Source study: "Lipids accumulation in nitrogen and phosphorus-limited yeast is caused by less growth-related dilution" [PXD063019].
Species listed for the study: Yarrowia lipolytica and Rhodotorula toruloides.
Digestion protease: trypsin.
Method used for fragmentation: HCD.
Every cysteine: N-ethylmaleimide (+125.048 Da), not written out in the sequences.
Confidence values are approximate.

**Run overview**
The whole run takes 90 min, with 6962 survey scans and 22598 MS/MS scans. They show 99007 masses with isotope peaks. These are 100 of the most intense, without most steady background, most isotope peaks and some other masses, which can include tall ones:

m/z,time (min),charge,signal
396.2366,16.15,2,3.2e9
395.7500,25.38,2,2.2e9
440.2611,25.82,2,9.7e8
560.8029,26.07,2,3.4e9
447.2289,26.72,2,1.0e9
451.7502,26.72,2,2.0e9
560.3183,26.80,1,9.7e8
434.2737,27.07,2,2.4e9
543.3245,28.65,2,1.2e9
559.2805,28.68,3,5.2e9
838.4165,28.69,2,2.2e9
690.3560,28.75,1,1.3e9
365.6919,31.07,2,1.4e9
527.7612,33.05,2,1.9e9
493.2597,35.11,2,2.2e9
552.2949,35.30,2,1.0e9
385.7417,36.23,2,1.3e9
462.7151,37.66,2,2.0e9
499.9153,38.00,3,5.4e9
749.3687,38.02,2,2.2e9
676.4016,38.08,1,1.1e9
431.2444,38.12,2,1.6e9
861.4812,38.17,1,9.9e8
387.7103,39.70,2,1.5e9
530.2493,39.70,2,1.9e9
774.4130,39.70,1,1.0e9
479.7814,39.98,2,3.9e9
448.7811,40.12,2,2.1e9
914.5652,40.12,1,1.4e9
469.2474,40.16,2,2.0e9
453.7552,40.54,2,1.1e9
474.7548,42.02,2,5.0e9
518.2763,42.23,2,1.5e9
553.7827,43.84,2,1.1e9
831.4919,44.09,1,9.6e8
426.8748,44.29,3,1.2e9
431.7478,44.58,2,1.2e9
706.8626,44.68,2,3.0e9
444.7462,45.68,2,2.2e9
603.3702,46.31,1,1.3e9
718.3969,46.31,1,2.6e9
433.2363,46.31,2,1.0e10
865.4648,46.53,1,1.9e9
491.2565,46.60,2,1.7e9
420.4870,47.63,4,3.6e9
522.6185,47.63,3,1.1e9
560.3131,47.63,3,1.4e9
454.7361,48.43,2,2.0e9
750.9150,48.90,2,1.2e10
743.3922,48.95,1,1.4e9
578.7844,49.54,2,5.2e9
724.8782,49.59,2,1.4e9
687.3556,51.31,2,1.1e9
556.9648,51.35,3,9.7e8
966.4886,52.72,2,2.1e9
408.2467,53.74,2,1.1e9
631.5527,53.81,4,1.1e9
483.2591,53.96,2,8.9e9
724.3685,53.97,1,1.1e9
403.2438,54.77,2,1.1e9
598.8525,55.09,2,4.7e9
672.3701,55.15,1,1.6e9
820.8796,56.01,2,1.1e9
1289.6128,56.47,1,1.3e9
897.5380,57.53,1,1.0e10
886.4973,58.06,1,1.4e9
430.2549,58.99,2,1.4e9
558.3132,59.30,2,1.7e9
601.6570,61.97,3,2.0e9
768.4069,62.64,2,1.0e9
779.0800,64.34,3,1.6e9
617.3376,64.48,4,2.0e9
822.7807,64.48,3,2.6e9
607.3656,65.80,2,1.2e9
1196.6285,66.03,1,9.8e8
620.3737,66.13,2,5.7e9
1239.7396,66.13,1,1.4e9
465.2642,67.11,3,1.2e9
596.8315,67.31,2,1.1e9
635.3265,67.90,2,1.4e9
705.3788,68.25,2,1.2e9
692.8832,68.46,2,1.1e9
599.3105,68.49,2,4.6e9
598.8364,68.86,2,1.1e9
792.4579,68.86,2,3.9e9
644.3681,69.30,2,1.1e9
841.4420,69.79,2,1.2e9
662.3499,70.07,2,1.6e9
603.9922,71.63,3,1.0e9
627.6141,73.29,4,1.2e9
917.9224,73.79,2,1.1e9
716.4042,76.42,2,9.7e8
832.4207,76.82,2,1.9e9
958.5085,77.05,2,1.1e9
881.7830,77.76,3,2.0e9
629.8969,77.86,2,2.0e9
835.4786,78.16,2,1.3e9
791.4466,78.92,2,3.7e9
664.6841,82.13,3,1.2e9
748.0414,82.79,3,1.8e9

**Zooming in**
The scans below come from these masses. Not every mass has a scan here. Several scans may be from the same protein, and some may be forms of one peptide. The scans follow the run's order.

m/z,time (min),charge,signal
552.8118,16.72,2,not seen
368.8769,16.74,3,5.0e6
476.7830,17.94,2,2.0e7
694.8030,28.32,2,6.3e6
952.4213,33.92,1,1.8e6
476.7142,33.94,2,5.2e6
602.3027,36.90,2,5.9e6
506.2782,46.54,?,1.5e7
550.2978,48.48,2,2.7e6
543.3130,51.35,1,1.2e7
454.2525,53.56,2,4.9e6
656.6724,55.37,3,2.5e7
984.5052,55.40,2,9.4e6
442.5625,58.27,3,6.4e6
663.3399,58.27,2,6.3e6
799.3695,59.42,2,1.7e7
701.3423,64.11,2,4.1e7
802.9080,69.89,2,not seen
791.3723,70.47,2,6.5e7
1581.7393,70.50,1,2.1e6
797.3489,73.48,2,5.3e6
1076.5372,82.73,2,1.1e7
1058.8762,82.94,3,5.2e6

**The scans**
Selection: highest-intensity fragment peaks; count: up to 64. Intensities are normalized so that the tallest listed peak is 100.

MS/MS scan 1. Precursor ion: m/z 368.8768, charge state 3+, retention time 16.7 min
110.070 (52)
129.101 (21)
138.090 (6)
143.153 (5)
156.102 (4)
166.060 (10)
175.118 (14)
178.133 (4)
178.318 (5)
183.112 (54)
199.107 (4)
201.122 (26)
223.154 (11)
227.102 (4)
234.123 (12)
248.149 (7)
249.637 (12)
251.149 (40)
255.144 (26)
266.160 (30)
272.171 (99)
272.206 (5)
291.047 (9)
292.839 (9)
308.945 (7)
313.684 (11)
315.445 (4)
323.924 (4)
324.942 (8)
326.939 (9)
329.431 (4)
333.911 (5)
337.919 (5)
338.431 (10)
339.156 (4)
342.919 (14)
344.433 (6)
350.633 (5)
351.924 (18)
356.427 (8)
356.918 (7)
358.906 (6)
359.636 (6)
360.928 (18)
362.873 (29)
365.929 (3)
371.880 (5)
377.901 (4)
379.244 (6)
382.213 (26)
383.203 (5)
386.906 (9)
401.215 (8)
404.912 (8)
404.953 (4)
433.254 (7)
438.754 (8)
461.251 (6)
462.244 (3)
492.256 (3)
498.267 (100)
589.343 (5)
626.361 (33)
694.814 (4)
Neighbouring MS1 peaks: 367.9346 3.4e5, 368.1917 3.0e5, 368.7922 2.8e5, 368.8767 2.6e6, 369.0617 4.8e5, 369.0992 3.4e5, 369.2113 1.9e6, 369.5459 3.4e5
Annotation:
* 175.118 = y1 +R
* 272.171 = y2 +P
* 401.215 = y3 +E
* 498.267 = y4 +P
* 249.637 = y4^2+
* 626.361 = y5 +K
* 313.684 = y5^2+
* 382.213 = y6^2+ +H
* 438.754 = y7^2+ +L
* 292.839 = y7^3+
* 255.144 = y2-NH3
* 383.203 = y3-H2O
* 461.251 = b4-H2O
* 589.343 = b5-H2O
* 201.122 = a2
* 362.873 = parent-H2O^3+
* 199.107 = int. PE-CO
* 223.154 = int. LH-CO
* 227.102 = int. PE
* 251.149 = int. LH
* 266.160 = int. HK
* 379.244 = int. LHK
* 492.256 = int. HKPE
* 110.070 = imm(H)
Top hit: EVLHKPEPR (99%)
From: Phosphatidylethanolamine-binding protein PEBP (AAT19DRAFT_8718, A0A2T0AI50)

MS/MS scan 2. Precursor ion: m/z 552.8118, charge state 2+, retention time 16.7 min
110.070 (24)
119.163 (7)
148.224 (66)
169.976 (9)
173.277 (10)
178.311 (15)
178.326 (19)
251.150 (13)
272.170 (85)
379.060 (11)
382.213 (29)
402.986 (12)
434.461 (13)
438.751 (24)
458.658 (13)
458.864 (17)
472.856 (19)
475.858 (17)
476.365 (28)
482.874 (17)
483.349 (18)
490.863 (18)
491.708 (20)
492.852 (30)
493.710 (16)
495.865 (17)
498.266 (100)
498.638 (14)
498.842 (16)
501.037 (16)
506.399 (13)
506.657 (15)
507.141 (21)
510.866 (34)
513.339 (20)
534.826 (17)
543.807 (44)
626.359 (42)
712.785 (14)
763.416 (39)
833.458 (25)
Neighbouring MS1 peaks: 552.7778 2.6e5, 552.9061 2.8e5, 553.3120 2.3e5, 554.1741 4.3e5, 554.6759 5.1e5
The same neutral mass as scan 1, at another charge and at about the same time. Shared peaks include that scan's y2, y4, y5, y6^2+ and y7^2+.
Annotation:
* 272.170 = y2 +PR
* 498.266 = y4 +PE
* 626.359 = y5 +K
* 763.416 = y6 +H
* 382.213 = y6^2+
* 438.751 = y7^2+ +L
* 833.458 = b7
* 543.807 = parent-H2O^2+
* 251.150 = int. LH
* 110.070 = imm(H)
Top hit: EVLHKPEPR (98%)
From: Phosphatidylethanolamine-binding protein PEBP (AAT19DRAFT_8718, A0A2T0AI50)

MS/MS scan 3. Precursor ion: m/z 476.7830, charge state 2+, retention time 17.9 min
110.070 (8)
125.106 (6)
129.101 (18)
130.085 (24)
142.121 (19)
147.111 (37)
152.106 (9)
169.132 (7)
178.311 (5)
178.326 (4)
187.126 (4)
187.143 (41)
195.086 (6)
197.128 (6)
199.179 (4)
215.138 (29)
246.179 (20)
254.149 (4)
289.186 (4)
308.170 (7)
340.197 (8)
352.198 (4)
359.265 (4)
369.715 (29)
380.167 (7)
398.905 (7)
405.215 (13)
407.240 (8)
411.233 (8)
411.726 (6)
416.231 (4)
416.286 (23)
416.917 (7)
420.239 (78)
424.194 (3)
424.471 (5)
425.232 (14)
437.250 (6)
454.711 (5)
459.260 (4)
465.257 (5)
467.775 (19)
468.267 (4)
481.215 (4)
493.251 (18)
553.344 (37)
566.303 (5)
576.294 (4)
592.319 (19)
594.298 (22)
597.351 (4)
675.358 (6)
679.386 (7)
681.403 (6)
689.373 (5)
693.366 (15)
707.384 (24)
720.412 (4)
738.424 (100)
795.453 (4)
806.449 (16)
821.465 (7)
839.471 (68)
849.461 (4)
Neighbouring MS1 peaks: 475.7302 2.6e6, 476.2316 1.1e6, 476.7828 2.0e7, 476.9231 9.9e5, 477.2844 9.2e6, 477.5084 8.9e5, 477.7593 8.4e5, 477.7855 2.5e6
Annotation:
* 147.111 = y1 +K
* 246.179 = y2 +V
* 359.265 = y3 +I
* 416.286 = y4 +G
* 553.344 = y5 +H
* 681.403 = y6 +Q
* 738.424 = y7 +G
* 369.715 = y7^2+
* 839.471 = y8 +T
* 420.239 = y8^2+
* 215.138 = b2 +LT
* 594.298 = b6
* 707.384 = b7 +I
* 806.449 = b8 +V
* 129.101 = y1-H2O
* 130.085 = y1-NH3
* 821.465 = y8-H2O
* 411.233 = y8-H2O^2+
* 411.726 = y8-NH3^2+
* 197.128 = b2-H2O
* 254.149 = b3-H2O
* 689.373 = b7-H2O
* 187.143 = a2
* 566.303 = a6
* 679.386 = a7
* 467.775 = parent-H2O^2+
* 468.267 = parent-NH3^2+
* 195.086 = int. HG
* 308.170 = int. HGI
* 380.167 = int. GQHG
* 407.240 = int. HGIV
* 424.194 = int. TGQH
* 110.070 = imm(H)
Top hit: LTGQHGIVK (99%)
From: Transcription elongation factor SPT5 (FGENESH: predicted gene_1.697, A0A0K3CCG1)

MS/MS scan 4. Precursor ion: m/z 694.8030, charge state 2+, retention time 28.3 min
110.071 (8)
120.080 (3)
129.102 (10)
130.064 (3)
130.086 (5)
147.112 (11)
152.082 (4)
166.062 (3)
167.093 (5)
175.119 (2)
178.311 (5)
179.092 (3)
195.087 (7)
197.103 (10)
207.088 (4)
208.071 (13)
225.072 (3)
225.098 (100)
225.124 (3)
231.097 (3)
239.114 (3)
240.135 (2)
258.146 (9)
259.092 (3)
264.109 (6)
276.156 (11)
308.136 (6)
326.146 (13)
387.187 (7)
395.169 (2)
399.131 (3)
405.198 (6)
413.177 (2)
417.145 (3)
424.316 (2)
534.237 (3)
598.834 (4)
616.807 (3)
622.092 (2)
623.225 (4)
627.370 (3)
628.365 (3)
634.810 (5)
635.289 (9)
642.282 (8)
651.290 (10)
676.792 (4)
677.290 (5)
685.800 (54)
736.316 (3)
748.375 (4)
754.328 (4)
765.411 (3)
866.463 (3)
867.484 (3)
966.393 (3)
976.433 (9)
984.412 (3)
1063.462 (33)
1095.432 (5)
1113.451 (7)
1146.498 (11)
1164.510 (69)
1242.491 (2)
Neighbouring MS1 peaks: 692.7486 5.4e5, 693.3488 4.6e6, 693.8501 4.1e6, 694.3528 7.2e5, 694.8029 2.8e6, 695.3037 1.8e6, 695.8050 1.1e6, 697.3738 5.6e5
Annotation:
* 147.112 = y1 +K
* 276.156 = y2 +E
* 405.198 = y3 +E
* 534.237 = y4 +E
* 635.289 = y5 +T
* 748.375 = y6 +I
* 976.433 = y7 +C
* 1063.462 = y8 +S
* 1164.510 = y9 +T
* 651.290 = y10^2+ +H
* 225.098 = b2 +SH
* 326.146 = b3 +T
* 413.177 = b4 +S
* 754.328 = b6 +CI
* 984.412 = b8 +TE
* 1113.451 = b9 +E
* 1242.491 = b10 +E
* 129.102 = y1-H2O
* 130.086 = y1-NH3
* 258.146 = y2-H2O
* 387.187 = y3-H2O
* 1146.498 = y9-H2O
* 642.282 = y10-H2O^2+
* 207.088 = b2-H2O
* 308.136 = b3-H2O
* 395.169 = b4-H2O
* 623.225 = b5-H2O
* 736.316 = b6-H2O
* 966.393 = b8-H2O
* 1095.432 = b9-H2O
* 197.103 = a2
* 685.800 = parent-H2O^2+
* 231.097 = int. TE
* 239.114 = int. HT
* 259.092 = int. EE
* 399.131 = int. TSC-H2O
* 417.145 = int. TSC
* 110.071 = imm(H)
Top hit: SHTSCITEEEK (99%)
From: RHTO0S11e05050g1_1 (RHTO0S_11e05050g, A0A061B7B8)

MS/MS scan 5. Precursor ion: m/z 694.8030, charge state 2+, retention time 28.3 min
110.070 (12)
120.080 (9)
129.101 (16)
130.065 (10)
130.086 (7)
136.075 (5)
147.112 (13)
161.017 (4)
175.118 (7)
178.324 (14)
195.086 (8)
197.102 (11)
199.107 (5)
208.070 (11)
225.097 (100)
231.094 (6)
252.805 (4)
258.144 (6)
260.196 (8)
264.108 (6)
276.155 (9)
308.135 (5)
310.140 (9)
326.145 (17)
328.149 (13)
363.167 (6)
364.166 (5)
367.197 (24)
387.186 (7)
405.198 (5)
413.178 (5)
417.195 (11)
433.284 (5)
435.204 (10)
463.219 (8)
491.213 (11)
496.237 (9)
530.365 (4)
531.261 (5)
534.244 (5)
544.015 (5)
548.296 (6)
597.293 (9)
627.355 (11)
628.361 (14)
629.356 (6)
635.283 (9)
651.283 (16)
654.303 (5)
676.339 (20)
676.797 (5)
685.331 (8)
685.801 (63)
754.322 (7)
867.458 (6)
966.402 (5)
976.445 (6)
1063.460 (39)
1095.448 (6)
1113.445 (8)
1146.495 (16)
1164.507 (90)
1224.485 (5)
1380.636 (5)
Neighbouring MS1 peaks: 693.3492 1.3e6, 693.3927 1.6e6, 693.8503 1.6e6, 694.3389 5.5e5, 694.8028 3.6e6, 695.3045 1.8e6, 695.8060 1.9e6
Same precursor as scan 4 and at about the same time. Recurring here: scan 4's y2, y3, y4, y5, y7, y8, y9 and y10^2+.
Annotation:
* 147.112 = y1 +K
* 276.155 = y2 +E
* 405.198 = y3 +E
* 534.244 = y4 +E
* 635.283 = y5 +T
* 976.445 = y7 +CI
* 1063.460 = y8 +S
* 1164.507 = y9 +T
* 651.283 = y10^2+ +H
* 225.097 = b2 +SH
* 326.145 = b3 +T
* 413.178 = b4 +S
* 754.322 = b6 +CI
* 1113.445 = b9 +TEE
* 129.101 = y1-H2O
* 130.086 = y1-NH3
* 258.144 = y2-H2O
* 387.186 = y3-H2O
* 1146.495 = y9-H2O
* 308.135 = b3-H2O
* 966.402 = b8-H2O
* 1095.448 = b9-H2O
* 1224.485 = b10-H2O
* 197.102 = a2
* 685.801 = parent-H2O^2+
* 110.070 = imm(H)
Top hit: SHTSCITEEEK (99%)
From: RHTO0S11e05050g1_1 (RHTO0S_11e05050g, A0A061B7B8)

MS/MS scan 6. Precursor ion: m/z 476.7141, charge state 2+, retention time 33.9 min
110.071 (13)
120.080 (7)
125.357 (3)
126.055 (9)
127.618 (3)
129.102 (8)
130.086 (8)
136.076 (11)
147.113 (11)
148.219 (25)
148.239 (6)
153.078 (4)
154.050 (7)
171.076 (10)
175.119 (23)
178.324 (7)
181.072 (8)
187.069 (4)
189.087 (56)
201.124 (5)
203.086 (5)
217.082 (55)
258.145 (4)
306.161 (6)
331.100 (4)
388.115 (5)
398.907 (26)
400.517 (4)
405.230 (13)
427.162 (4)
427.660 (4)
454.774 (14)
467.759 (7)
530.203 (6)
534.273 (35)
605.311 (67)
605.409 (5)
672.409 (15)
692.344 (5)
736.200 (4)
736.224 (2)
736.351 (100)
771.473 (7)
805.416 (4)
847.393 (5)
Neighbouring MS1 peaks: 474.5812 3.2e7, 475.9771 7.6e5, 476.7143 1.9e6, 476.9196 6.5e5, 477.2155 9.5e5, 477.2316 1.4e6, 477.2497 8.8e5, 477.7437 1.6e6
Annotation:
* 175.119 = y1 +R
* 306.161 = y2 +M
* 405.230 = y3 +V
* 534.273 = y4 +E
* 605.311 = y5 +A
* 736.351 = y6 +M
* 217.082 = b2 +SE
* 189.087 = a2
* 203.086 = int. MA
Top hit: SEMAEVMR (99%)
From: Tafazzin family protein (AAT19DRAFT_16474, A0A2T0A3H4)

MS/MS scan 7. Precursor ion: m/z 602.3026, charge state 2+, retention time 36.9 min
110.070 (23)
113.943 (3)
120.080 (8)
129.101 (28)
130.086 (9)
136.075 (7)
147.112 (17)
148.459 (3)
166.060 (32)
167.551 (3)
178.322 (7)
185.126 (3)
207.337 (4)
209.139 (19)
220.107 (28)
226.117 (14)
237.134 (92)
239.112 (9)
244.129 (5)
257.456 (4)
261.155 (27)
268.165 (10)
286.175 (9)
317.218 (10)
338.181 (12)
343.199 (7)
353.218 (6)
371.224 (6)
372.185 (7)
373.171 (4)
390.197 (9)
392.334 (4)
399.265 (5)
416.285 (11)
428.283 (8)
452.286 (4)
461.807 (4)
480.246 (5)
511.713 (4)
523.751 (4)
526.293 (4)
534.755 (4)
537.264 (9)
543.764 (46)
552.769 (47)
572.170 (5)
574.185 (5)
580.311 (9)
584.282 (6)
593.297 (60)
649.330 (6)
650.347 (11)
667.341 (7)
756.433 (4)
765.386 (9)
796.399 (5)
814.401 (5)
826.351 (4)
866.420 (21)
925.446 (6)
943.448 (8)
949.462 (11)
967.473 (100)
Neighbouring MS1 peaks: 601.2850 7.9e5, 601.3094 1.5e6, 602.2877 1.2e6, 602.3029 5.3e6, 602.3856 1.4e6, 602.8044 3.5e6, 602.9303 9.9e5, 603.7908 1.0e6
Annotation:
* 147.112 = y1 +K
* 261.155 = y2 +N
* 390.197 = y3 +E
* 537.264 = y4 +F
* 650.347 = y5 +L
* 866.420 = y7 +TD
* 967.473 = y8 +T
* 552.769 = y9^2+ +H
* 237.134 = b2 +VH
* 338.181 = b3 +T
* 667.341 = b6 +TDL
* 814.401 = b7 +F
* 943.448 = b8 +E
* 129.101 = y1-H2O
* 130.086 = y1-NH3
* 244.129 = y2-NH3
* 372.185 = y3-H2O
* 373.171 = y3-NH3
* 949.462 = y8-H2O
* 543.764 = y9-H2O^2+
* 649.330 = b6-H2O
* 796.399 = b7-H2O
* 925.446 = b8-H2O
* 209.139 = a2
* 593.297 = parent-H2O^2+
* 239.112 = int. HT
* 110.070 = imm(H)
* 120.080 = imm(F)
Top hit: VHTTDLFENK (99%)
From: CCR4-Not complex 3'-5'-exoribonuclease subunit Ccr4 (Rt10032_c03g1422, A0A511KBR4)

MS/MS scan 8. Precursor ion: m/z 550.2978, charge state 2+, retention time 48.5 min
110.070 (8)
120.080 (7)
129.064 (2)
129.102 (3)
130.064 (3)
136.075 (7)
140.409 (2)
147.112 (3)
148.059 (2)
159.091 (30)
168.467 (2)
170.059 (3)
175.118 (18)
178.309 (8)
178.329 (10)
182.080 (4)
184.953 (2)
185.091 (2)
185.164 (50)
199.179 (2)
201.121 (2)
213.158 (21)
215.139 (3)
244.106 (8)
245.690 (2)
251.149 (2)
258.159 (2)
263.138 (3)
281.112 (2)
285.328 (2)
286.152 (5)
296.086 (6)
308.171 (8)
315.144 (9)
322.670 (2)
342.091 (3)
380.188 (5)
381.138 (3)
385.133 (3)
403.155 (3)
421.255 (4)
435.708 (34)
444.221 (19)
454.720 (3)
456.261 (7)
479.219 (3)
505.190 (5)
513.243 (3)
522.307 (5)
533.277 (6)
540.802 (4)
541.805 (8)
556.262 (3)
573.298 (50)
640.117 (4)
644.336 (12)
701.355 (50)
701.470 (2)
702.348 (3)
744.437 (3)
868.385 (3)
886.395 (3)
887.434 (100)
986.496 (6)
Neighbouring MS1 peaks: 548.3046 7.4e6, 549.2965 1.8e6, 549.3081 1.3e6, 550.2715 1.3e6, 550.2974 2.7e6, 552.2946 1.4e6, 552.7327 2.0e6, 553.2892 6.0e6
Annotation:
* 175.118 = y1 +R
* 573.298 = y5
* 644.336 = y6 +A
* 322.670 = y6^2+
* 701.355 = y7 +G
* 887.434 = y8 +W
* 444.221 = y8^2+
* 986.496 = y9 +V
* 213.158 = b2 +IV
* 456.261 = b4 +WG
* 556.262 = y5-NH3
* 435.708 = y8-NH3^2+
* 185.164 = a2
* 129.064 = int. GA
* 185.091 = int. PS
* 244.106 = int. WG
* 258.159 = int. VW-CO
* 286.152 = int. VW
* 315.144 = int. WGA
* 159.091 = imm(W)
Top hit: IVWGAPSVDR (99%)
From: BY PROTMAP: gi|342320513|gb|EGU12453.1| Voltage-gated potassium channel beta-2 subunit [Rhodotorula glutinis ATCC 204091] (FGENESH: predicted gene_7.172, A0A0K3CL50)

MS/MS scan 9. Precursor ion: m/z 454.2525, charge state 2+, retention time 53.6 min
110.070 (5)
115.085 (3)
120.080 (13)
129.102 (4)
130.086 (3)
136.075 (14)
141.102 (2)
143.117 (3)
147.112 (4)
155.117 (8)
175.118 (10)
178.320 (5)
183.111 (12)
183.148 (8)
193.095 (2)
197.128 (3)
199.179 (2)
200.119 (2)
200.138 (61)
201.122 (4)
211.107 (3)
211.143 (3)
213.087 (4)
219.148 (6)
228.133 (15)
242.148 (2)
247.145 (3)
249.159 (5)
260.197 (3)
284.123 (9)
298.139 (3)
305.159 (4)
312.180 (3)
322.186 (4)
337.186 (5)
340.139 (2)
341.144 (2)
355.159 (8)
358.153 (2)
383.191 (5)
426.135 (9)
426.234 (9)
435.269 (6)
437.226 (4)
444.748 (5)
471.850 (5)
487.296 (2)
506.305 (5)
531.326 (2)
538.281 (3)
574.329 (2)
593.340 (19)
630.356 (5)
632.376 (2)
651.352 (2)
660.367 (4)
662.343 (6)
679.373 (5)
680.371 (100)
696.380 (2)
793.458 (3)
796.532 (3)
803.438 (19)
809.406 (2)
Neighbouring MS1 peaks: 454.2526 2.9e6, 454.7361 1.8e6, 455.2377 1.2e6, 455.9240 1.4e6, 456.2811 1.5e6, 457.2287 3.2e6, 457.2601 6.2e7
Annotation:
* 175.118 = y1 +R
* 322.186 = y2 +F
* 435.269 = y3 +L
* 506.305 = y4 +A
* 593.340 = y5 +S
* 680.371 = y6 +S
* 793.458 = y7 +L
* 228.133 = b2 +NL
* 305.159 = y2-NH3
* 211.107 = b2-NH3
* 298.139 = b3-NH3
* 200.138 = a2
* 183.111 = int. LS-H2O
* 201.122 = int. LS
* 120.080 = imm(F)
Top hit: NLSSALFR (99%)
From: CCR4-Not complex 3'-5'-exoribonuclease subunit Ccr4 (Rt10032_c03g1422, A0A511KBR4)

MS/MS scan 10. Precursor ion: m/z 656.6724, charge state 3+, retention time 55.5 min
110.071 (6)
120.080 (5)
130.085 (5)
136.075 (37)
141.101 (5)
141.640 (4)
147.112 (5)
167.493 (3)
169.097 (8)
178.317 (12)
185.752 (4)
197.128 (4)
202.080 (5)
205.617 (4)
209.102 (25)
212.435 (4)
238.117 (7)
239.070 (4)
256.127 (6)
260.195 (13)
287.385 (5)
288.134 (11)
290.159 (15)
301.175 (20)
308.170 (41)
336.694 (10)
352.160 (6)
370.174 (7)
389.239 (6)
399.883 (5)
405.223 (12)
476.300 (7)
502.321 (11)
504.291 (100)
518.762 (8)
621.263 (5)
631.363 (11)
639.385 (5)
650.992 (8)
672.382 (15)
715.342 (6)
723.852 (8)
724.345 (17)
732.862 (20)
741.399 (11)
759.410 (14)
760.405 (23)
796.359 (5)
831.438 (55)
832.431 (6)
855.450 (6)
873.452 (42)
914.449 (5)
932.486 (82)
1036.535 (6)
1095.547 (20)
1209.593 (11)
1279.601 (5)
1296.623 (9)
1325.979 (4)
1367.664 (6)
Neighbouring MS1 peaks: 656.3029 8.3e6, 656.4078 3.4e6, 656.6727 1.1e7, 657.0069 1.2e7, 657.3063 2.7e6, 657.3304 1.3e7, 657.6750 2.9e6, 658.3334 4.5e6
Annotation:
* 147.112 = y1 +K
* 260.195 = y2 +L
* 389.239 = y3 +E
* 502.321 = y4 +I
* 631.363 = y5 +E
* 760.405 = y6 +E
* 831.438 = y7 +A
* 932.486 = y8 +T
* 1095.547 = y9 +Y
* 1209.593 = y10 +N
* 1296.623 = y11 +S
* 1367.664 = y12 +A
* 732.862 = y13^2+ +P
* 209.102 = b2 +HA
* 308.170 = b3 +V
* 405.223 = b4 +P
* 504.291 = b5 +V
* 301.175 = b6^2+ +P
* 672.382 = b7 +A
* 336.694 = b7^2+
* 759.410 = b8 +S
* 873.452 = b9 +N
* 518.762 = b10^2+ +Y
* 130.085 = y1-NH3
* 1279.601 = y11-NH3
* 723.852 = y13-H2O^2+
* 724.345 = y13-NH3^2+
* 290.159 = b3-H2O
* 741.399 = b8-H2O
* 855.450 = b9-H2O
* 650.992 = parent-NH3^3+
* 141.101 = int. PA-CO
* 169.097 = int. PA
* 197.128 = int. VP
* 202.080 = int. SN
* 238.117 = int. PAS-H2O
* 256.127 = int. PAS
* 110.071 = imm(H)
* 136.075 = imm(Y)
Top hit: HAVPVPASNYTAEEIELK (99%)
From: FGENESH: predicted gene_16.117 protein (SEY1, A0A0K3CRV0)

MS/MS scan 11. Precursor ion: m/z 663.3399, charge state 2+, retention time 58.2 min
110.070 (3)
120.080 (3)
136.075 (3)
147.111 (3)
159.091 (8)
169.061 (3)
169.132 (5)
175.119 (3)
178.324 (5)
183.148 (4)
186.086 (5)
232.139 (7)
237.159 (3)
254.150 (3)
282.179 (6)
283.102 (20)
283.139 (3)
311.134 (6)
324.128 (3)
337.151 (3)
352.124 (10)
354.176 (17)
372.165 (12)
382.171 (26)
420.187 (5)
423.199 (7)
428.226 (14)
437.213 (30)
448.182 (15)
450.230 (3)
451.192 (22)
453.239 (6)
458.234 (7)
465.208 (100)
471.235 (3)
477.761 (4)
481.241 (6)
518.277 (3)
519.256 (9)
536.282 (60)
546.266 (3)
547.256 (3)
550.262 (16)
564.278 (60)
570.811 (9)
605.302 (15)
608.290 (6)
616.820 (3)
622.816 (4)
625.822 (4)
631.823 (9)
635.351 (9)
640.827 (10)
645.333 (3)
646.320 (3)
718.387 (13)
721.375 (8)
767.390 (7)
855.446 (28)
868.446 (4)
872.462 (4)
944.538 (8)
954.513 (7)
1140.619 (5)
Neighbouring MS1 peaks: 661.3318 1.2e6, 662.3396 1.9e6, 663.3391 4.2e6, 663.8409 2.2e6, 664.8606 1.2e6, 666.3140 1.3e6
Annotation:
* 175.119 = y1 +R
* 232.139 = y2 +G
* 458.234 = y4 +PE
* 605.302 = y5 +F
* 718.387 = y6 +I
* 855.446 = y7 +H
* 428.226 = y7^2+
* 954.513 = y8 +V
* 477.761 = y8^2+
* 186.086 = b2 +GQ
* 372.165 = b3 +W
* 471.235 = b4 +V
* 608.290 = b5 +H
* 721.375 = b6 +I
* 868.446 = b7 +F
* 625.822 = y10-H2O^2+
* 169.061 = b2-NH3
* 110.070 = imm(H)
* 120.080 = imm(F)
* 159.091 = imm(W)
Top hit: GQWVHIFPEGR (99%)
From: Tafazzin family protein (AAT19DRAFT_16474, A0A2T0A3H4)

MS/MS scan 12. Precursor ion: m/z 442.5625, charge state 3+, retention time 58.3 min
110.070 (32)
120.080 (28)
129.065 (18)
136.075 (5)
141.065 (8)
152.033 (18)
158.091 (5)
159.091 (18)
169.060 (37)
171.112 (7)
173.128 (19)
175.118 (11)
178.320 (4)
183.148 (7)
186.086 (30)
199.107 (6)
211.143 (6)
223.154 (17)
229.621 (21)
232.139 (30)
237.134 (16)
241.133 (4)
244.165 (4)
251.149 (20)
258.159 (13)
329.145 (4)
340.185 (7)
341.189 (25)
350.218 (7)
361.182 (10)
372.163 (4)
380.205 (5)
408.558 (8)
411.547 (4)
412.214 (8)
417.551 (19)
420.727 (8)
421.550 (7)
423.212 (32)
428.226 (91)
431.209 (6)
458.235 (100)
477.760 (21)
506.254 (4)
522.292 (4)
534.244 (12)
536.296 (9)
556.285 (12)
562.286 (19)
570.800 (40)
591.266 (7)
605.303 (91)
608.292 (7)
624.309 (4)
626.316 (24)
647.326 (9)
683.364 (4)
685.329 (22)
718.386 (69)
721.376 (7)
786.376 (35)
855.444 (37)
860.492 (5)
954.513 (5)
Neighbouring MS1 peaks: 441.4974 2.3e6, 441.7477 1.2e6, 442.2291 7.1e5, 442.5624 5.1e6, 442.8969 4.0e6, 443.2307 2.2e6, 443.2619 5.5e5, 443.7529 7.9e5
Same neutral mass as scan 11, at another charge and at about the same time. The peaks in common include scan 11's y2, y4, y5, y6, y7, y7^2+, y8 and y8^2+.
Annotation:
* 175.118 = y1 +R
* 232.139 = y2 +G
* 361.182 = y3 +E
* 458.235 = y4 +P
* 229.621 = y4^2+
* 605.303 = y5 +F
* 718.386 = y6 +I
* 855.444 = y7 +H
* 428.226 = y7^2+
* 954.513 = y8 +V
* 477.760 = y8^2+
* 570.800 = y9^2+ +W
* 186.086 = b2 +GQ
* 372.163 = b3 +W
* 608.292 = b5 +VH
* 721.376 = b6 +I
* 562.286 = y9-NH3^2+
* 626.316 = y10-NH3^2+
* 169.060 = b2-NH3
* 591.266 = b5-NH3
* 158.091 = a2
* 223.154 = int. HI-CO
* 237.134 = int. VH
* 251.149 = int. HI
* 350.218 = int. VHI
* 423.212 = int. WVH
* 536.296 = int. WVHI
* 110.070 = imm(H)
* 120.080 = imm(F)
* 159.091 = imm(W)
Top hit: GQWVHIFPEGR (99%)
From: Tafazzin family protein (AAT19DRAFT_16474, A0A2T0A3H4)

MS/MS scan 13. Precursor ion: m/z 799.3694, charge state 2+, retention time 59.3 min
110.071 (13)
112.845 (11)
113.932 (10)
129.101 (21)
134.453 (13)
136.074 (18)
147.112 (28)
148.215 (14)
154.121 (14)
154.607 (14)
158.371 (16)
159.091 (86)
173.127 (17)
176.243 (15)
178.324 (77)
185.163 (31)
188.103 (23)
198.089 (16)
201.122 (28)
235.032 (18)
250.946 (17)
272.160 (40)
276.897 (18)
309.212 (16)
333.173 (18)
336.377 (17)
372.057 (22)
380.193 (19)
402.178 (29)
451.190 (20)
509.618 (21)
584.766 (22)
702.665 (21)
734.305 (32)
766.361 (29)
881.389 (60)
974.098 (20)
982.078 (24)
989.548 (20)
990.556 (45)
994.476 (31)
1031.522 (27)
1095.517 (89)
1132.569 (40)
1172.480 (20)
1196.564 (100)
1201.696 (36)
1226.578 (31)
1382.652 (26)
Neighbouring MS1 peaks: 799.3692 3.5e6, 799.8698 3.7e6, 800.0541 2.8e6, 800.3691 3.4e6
Annotation:
* 147.112 = y1 +K
* 766.361 = y7
* 881.389 = y8 +D
* 994.476 = y9 +I
* 1095.517 = y10 +T
* 1196.564 = y11 +T
* 1382.652 = y12 +W
* 402.178 = b3 +NTW
* 129.101 = y1-H2O
* 1031.522 = y10-CH4SO
* 1132.569 = y11-CH4SO
* 198.089 = b2-H2O
* 188.103 = a2
* 159.091 = imm(W)
Top hit: NTWTTIDM[+15.9949]GGMNLK (50%) / NTWTTIDMGGM[+15.9949]NLK (45%)
From: CCR4-Not complex 3'-5'-exoribonuclease subunit Ccr4 (Rt10032_c03g1422, A0A511KBR4)

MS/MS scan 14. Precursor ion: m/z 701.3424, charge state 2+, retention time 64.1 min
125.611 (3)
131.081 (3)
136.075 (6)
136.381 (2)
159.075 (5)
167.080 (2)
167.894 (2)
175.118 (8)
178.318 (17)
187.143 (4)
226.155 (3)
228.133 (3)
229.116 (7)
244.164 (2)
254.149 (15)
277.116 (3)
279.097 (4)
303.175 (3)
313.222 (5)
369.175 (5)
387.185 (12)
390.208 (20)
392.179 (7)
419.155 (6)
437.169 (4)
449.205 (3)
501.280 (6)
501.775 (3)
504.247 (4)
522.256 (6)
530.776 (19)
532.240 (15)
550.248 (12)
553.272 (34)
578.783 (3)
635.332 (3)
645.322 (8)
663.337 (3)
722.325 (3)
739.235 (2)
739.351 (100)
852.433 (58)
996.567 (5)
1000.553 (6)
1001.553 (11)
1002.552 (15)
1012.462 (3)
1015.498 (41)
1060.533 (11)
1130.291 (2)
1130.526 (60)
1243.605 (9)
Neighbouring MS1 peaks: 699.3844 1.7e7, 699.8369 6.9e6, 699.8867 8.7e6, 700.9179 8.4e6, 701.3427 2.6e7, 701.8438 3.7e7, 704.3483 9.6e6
Annotation:
* 175.118 = y1 +R
* 303.175 = y2 +Q
* 390.208 = y3 +S
* 553.272 = y4 +Y
* 739.351 = y5 +W
* 852.433 = y6 +I
* 1015.498 = y7 +Y
* 1130.526 = y8 +D
* 1243.605 = y9 +I
* 159.075 = b2 +GT
* 387.185 = b4 +ID
* 550.248 = b5 +Y
* 663.337 = b6 +I
* 1012.462 = b8 +WY
* 722.325 = y5-NH3
* 254.149 = b3-H2O
* 369.175 = b4-H2O
* 532.240 = b5-H2O
* 645.322 = b6-H2O
* 131.081 = a2
* 244.164 = a3
* 522.256 = a5
* 229.116 = int. ID
* 279.097 = int. DY
* 392.179 = int. IDY
* 136.075 = imm(Y)
Top hit: GTIDYIWYSQR (99%)
From: CCR4-Not complex 3'-5'-exoribonuclease subunit Ccr4 (Rt10032_c03g1422, A0A511KBR4)

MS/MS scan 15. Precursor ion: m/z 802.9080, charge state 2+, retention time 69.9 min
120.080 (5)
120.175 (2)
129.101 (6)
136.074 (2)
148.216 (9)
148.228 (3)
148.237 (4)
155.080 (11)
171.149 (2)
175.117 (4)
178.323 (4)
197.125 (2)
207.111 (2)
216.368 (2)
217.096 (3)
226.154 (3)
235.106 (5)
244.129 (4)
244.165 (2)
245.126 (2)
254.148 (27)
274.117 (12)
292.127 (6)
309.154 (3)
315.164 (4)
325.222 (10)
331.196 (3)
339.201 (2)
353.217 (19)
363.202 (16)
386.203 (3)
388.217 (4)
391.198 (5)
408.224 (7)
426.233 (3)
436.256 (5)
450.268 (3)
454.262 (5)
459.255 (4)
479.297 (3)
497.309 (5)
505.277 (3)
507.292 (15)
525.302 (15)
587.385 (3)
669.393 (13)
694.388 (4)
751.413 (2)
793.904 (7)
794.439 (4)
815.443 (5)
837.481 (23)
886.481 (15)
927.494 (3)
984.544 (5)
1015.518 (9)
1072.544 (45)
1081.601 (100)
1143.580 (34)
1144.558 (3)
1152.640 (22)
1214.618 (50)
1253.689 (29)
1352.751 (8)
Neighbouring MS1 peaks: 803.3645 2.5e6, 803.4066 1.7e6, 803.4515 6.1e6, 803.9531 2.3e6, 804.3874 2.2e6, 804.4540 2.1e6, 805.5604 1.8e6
Annotation:
* 175.117 = y1 +R
* 587.385 = y5
* 815.443 = y6 +C
* 886.481 = y7 +A
* 1015.518 = y8 +E
* 1072.544 = y9 +G
* 1143.580 = y10 +A
* 1214.618 = y11 +A
* 235.106 = b2 +FS
* 292.127 = b3 +G
* 391.198 = b4 +V
* 217.096 = b2-H2O
* 274.117 = b3-H2O
* 207.111 = a2
* 363.202 = a4
* 793.904 = parent-H2O^2+
* 244.129 = int. SGV
* 315.164 = int. SGVA
* 120.080 = imm(F)
Top hit: FSGVAAGEACTVVLR (99%)
From: CCT-beta (AAT19DRAFT_8410, A0A2T0AH70)
Likely interfering peptide: PGVVTAPFPAPIAGPSK/2 at m/z 803.45, with b2 155.080, b3 254.148, y3 331.196, b4 353.217, y4 388.217, b5 454.262, y5 459.255, b6 525.302, y7 669.393, y9 837.481, y10 984.544, y11 1081.601, y12 1152.640, y13 1253.689, y14 1352.751

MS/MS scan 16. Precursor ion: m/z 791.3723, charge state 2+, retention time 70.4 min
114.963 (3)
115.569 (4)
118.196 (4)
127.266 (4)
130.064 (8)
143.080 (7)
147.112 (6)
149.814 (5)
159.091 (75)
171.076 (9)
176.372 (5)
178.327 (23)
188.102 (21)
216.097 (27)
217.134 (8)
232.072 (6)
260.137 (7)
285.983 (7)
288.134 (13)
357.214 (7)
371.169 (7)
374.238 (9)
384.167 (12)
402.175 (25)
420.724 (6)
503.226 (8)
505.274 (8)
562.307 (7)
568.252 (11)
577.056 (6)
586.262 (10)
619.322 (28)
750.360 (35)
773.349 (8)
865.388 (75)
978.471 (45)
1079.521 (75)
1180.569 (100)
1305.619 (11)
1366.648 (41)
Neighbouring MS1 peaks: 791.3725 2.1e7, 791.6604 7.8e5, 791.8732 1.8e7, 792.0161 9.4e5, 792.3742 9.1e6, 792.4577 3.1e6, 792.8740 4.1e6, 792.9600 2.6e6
Annotation:
* 147.112 = y1 +K
* 374.238 = y3 +NL
* 505.274 = y4 +M
* 562.307 = y5 +G
* 619.322 = y6 +G
* 750.360 = y7 +M
* 865.388 = y8 +D
* 978.471 = y9 +I
* 1079.521 = y10 +T
* 1180.569 = y11 +T
* 1366.648 = y12 +W
* 216.097 = b2 +NT
* 402.175 = b3 +W
* 503.226 = b4 +T
* 357.214 = y3-NH3
* 384.167 = b3-H2O
* 586.262 = b5-H2O
* 188.102 = a2
* 260.137 = int. TW-CO
* 288.134 = int. TW
* 159.091 = imm(W)
Top hit: NTWTTIDMGGMNLK (99%)
From: CCR4-Not complex 3'-5'-exoribonuclease subunit Ccr4 (Rt10032_c03g1422, A0A511KBR4)

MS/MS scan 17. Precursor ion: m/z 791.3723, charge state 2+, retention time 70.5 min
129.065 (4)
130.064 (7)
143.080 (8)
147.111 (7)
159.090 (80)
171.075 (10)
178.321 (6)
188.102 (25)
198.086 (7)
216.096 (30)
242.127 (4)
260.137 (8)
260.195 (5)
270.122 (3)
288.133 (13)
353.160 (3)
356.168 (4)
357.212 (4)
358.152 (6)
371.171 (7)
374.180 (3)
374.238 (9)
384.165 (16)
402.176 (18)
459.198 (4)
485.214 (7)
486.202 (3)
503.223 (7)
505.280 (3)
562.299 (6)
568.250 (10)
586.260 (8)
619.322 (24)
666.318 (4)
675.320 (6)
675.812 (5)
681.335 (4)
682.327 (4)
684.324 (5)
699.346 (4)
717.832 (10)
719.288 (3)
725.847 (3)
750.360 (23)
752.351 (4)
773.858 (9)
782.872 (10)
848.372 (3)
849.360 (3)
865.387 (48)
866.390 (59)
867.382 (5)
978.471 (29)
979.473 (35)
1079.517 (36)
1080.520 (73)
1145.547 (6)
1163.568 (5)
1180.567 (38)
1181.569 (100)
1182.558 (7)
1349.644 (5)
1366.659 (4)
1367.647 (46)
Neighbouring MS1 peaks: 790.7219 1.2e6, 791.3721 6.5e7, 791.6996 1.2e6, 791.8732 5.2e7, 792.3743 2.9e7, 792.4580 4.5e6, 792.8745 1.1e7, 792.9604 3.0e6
Same precursor as scan 16 and at about the same time. Recurring here: scan 16's y4, y5, y6, y7, y8, y9, y10 and y11.
Annotation:
* 147.111 = y1 +K
* 260.195 = y2 +L
* 374.238 = y3 +N
* 505.280 = y4 +M
* 562.299 = y5 +G
* 619.322 = y6 +G
* 750.360 = y7 +M
* 865.387 = y8 +D
* 978.471 = y9 +I
* 1079.517 = y10 +T
* 1180.567 = y11 +T
* 216.096 = b2 +NT
* 402.176 = b3 +W
* 503.223 = b4 +T
* 357.212 = y3-NH3
* 198.086 = b2-H2O
* 384.165 = b3-H2O
* 485.214 = b4-H2O
* 586.260 = b5-H2O
* 699.346 = b6-H2O
* 188.102 = a2
* 374.180 = a3
* 260.137 = int. TW-CO
* 270.122 = int. TW-H2O
* 288.133 = int. TW
* 159.090 = imm(W)
* 979.473 = y9 13C
Top hit: NTWTTIDMGGMNLK (99%)
From: CCR4-Not complex 3'-5'-exoribonuclease subunit Ccr4 (Rt10032_c03g1422, A0A511KBR4)

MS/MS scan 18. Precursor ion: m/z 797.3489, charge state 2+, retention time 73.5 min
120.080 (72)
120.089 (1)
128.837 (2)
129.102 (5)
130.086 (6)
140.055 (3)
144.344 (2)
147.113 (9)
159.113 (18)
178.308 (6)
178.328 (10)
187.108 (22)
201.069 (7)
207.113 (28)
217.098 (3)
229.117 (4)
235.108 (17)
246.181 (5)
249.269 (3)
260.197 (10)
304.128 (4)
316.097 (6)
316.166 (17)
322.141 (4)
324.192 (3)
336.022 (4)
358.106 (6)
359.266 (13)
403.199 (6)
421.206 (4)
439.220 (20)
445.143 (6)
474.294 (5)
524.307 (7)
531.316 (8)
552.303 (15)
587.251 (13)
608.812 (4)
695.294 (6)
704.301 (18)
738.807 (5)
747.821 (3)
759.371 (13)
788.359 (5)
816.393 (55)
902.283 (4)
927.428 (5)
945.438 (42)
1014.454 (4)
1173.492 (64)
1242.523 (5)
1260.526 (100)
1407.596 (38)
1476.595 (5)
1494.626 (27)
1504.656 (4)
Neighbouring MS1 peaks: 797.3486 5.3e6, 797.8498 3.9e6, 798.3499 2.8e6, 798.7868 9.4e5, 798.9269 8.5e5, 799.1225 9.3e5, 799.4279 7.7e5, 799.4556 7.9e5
Annotation:
* 147.113 = y1 +K
* 260.197 = y2 +L
* 359.266 = y3 +V
* 474.294 = y4 +D
* 531.316 = y5 +G
* 759.371 = y6 +C
* 816.393 = y7 +G
* 945.438 = y8 +E
* 1173.492 = y9 +C
* 587.251 = y9^2+
* 1260.526 = y10 +S
* 1407.596 = y11 +F
* 704.301 = y11^2+
* 1494.626 = y12 +S
* 747.821 = y12^2+
* 187.108 = b2 +VS
* 421.206 = b4 +FS
* 129.102 = y1-H2O
* 130.086 = y1-NH3
* 927.428 = y8-H2O
* 1242.523 = y10-H2O
* 695.294 = y11-H2O^2+
* 738.807 = y12-H2O^2+
* 316.166 = b3-H2O
* 403.199 = b4-H2O
* 159.113 = a2
* 207.113 = int. SF-CO
* 217.098 = int. SF-H2O
* 235.108 = int. SF
* 304.128 = int. SFS-H2O
* 316.097 = int. SC
* 322.141 = int. SFS
* 358.106 = int. CE
* 445.143 = int. SCE
* 120.080 = imm(F)
Top hit: VSFSCEGCGDVLK (99%)
From: RHTO0S11e05050g1_1 (RHTO0S_11e05050g, A0A061B7B8)

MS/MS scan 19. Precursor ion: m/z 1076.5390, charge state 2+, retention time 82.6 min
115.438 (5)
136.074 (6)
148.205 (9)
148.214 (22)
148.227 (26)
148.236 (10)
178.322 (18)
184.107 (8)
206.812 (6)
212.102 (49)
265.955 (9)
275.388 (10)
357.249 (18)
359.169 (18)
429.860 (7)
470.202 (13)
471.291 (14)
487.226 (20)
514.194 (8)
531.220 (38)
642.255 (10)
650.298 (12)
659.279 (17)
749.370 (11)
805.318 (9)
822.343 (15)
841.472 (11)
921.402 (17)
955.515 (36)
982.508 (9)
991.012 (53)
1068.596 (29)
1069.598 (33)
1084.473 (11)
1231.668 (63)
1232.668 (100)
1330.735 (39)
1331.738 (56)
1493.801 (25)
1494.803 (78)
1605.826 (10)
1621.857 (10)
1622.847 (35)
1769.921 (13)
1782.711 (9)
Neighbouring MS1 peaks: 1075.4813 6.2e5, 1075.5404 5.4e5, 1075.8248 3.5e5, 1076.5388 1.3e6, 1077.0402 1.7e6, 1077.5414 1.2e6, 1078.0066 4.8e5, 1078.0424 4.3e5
Annotation:
* 357.249 = y3 +PLK
* 471.291 = y4 +N
* 841.472 = y7 +LQE
* 955.515 = y8 +N
* 1068.596 = y9 +I
* 1231.668 = y10 +Y
* 1330.735 = y11 +V
* 1493.801 = y12 +Y
* 1621.857 = y13 +Q
* 531.220 = b5
* 659.279 = b6 +Q
* 822.343 = b7 +Y
* 921.402 = b8 +V
* 1084.473 = b9 +Y
* 514.194 = b5-NH3
* 642.255 = b6-NH3
* 805.318 = b7-NH3
* 359.169 = int. PNF
* 487.226 = int. PNFQ
* 136.074 = imm(Y)
* 1069.598 = y9 13C
* 1331.738 = y11 13C
Top hit: GDPNFQYVYINLQENPLK (99%)
From: a variant or close relative of CCR4-Not complex 3'-5'-exoribonuclease subunit Ccr4 (Rt10032_c03g1422, A0A511KBR4)

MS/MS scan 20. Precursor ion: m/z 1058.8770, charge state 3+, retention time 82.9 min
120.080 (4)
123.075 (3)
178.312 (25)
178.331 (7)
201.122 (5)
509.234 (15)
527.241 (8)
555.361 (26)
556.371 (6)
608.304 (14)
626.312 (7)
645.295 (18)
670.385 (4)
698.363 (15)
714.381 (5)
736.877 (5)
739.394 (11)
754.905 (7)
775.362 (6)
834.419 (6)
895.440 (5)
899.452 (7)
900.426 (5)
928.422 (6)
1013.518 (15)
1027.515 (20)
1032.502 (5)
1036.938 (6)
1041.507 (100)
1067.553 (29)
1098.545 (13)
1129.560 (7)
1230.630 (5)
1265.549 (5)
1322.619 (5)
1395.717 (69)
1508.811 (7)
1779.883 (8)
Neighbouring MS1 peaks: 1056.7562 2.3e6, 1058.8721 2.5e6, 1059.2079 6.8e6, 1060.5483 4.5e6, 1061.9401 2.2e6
Annotation:
* 555.361 = y5
* 670.385 = y6 +D
* 899.452 = y8 +ND
* 1027.515 = y10 +GA
* 1098.545 = y11 +A
* 1395.717 = y14 +PSL
* 698.363 = y14^2+
* 1508.811 = y15 +I
* 754.905 = y15^2+
* 1067.553 = y22^2+
* 645.295 = b6
* 928.422 = b8 +PW
* 1041.507 = b9 +L
* 1779.883 = b17
* 775.362 = b15-H2O^2+
* 900.426 = a8
* 1013.518 = a9
* 201.122 = int. SL
* 527.241 = int. PPSSAS
Top hit: RGNTTDPWLPPSSASVIPSLAGANDDPALVR (90%)
From: BY PROTMAP: gi|472587919|gb|EMS25415.1| high-glucose-regulated protein 8 [Rhodosporidium toruloides NP11] gi|647401579|emb|CDR47920.1| RHTO0S15e03664g1_1 [Rhodosporidium toruloides] (FGENESH: predicted gene_7.387, A0A0K3CLQ6)

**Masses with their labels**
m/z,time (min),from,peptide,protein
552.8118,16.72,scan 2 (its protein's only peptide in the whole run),EVLHKPEPR,Phosphatidylethanolamine-binding protein PEBP (A0A2T0AI50) (rests on one peptide)
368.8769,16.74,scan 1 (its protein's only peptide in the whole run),EVLHKPEPR,Phosphatidylethanolamine-binding protein PEBP (A0A2T0AI50) (rests on one peptide)
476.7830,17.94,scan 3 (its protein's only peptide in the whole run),LTGQHGIVK,Transcription elongation factor SPT5 (A0A0K3CCG1) (rests on one peptide)
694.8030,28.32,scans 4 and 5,SHTSCITEEEK,RHTO0S11e05050g1_1 (A0A061B7B8)
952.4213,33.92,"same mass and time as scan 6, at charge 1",SEMAEVMR,Tafazzin family protein (A0A2T0A3H4)
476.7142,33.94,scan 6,SEMAEVMR,Tafazzin family protein (A0A2T0A3H4)
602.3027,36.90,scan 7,VHTTDLFENK,CCR4-Not complex 3'-5'-exoribonuclease subunit Ccr4 (A0A511KBR4)
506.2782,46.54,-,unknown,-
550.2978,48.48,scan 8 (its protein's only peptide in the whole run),IVWGAPSVDR,BY PROTMAP: gi|342320513|gb|EGU12453.1| Voltage-gated potassium channel beta-2 subunit [Rhodotorula glutinis ATCC 204091] (A0A0K3CL50) (rests on one peptide)
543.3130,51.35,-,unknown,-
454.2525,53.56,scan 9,NLSSALFR,CCR4-Not complex 3'-5'-exoribonuclease subunit Ccr4 (A0A511KBR4)
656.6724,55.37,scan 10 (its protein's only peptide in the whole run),HAVPVPASNYTAEEIELK,SEY1 (rests on one peptide)
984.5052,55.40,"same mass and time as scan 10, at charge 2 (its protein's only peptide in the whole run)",HAVPVPASNYTAEEIELK,SEY1 (rests on one peptide)
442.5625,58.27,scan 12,GQWVHIFPEGR,Tafazzin family protein (A0A2T0A3H4)
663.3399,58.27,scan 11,GQWVHIFPEGR,Tafazzin family protein (A0A2T0A3H4)
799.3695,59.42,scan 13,NTWTTIDM[+15.9949]GGMNLK (site uncertain),CCR4-Not complex 3'-5'-exoribonuclease subunit Ccr4 (A0A511KBR4)
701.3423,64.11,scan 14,GTIDYIWYSQR,CCR4-Not complex 3'-5'-exoribonuclease subunit Ccr4 (A0A511KBR4)
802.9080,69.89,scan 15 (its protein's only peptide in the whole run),FSGVAAGEACTVVLR,CCT-beta (A0A2T0AH70) (rests on one peptide)
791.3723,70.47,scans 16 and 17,NTWTTIDMGGMNLK,CCR4-Not complex 3'-5'-exoribonuclease subunit Ccr4 (A0A511KBR4)
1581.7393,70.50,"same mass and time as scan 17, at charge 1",NTWTTIDMGGMNLK,CCR4-Not complex 3'-5'-exoribonuclease subunit Ccr4 (A0A511KBR4)
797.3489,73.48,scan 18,VSFSCEGCGDVLK,RHTO0S11e05050g1_1 (A0A061B7B8)
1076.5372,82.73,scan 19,GDPNFQYVYINLQENPLK,a variant or close relative of CCR4-Not complex 3'-5'-exoribonuclease subunit Ccr4 (A0A511KBR4)
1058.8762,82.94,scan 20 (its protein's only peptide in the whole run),RGNTTDPWLPPSSASVIPSLAGANDDPALVR,BY PROTMAP: gi|472587919|gb|EMS25415.1| high-glucose-regulated protein 8 [Rhodosporidium toruloides NP11] gi|647401579|emb|CDR47920.1| RHTO0S15e03664g1_1 [Rhodosporidium toruloides] (A0A0K3CLQ6) (rests on one peptide)

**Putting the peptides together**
- Scans 4, 5 and 18: 2 peptides of RHTO0S11e05050g1_1 (RHTO0S_11e05050g, A0A061B7B8). These scans cover residues 2-14 and 46-56 of its 251 residues.
- Scans 6, 11 and 12: 2 peptides of Tafazzin family protein (AAT19DRAFT_16474, A0A2T0A3H4). These scans cover residues 139-149 and 259-266 of its 290 residues.
- Scans 7, 9, 13, 14, 16, 17 and 19: 5 peptides of CCR4-Not complex 3'-5'-exoribonuclease subunit Ccr4 (Rt10032_c03g1422, A0A511KBR4) or of its close relatives.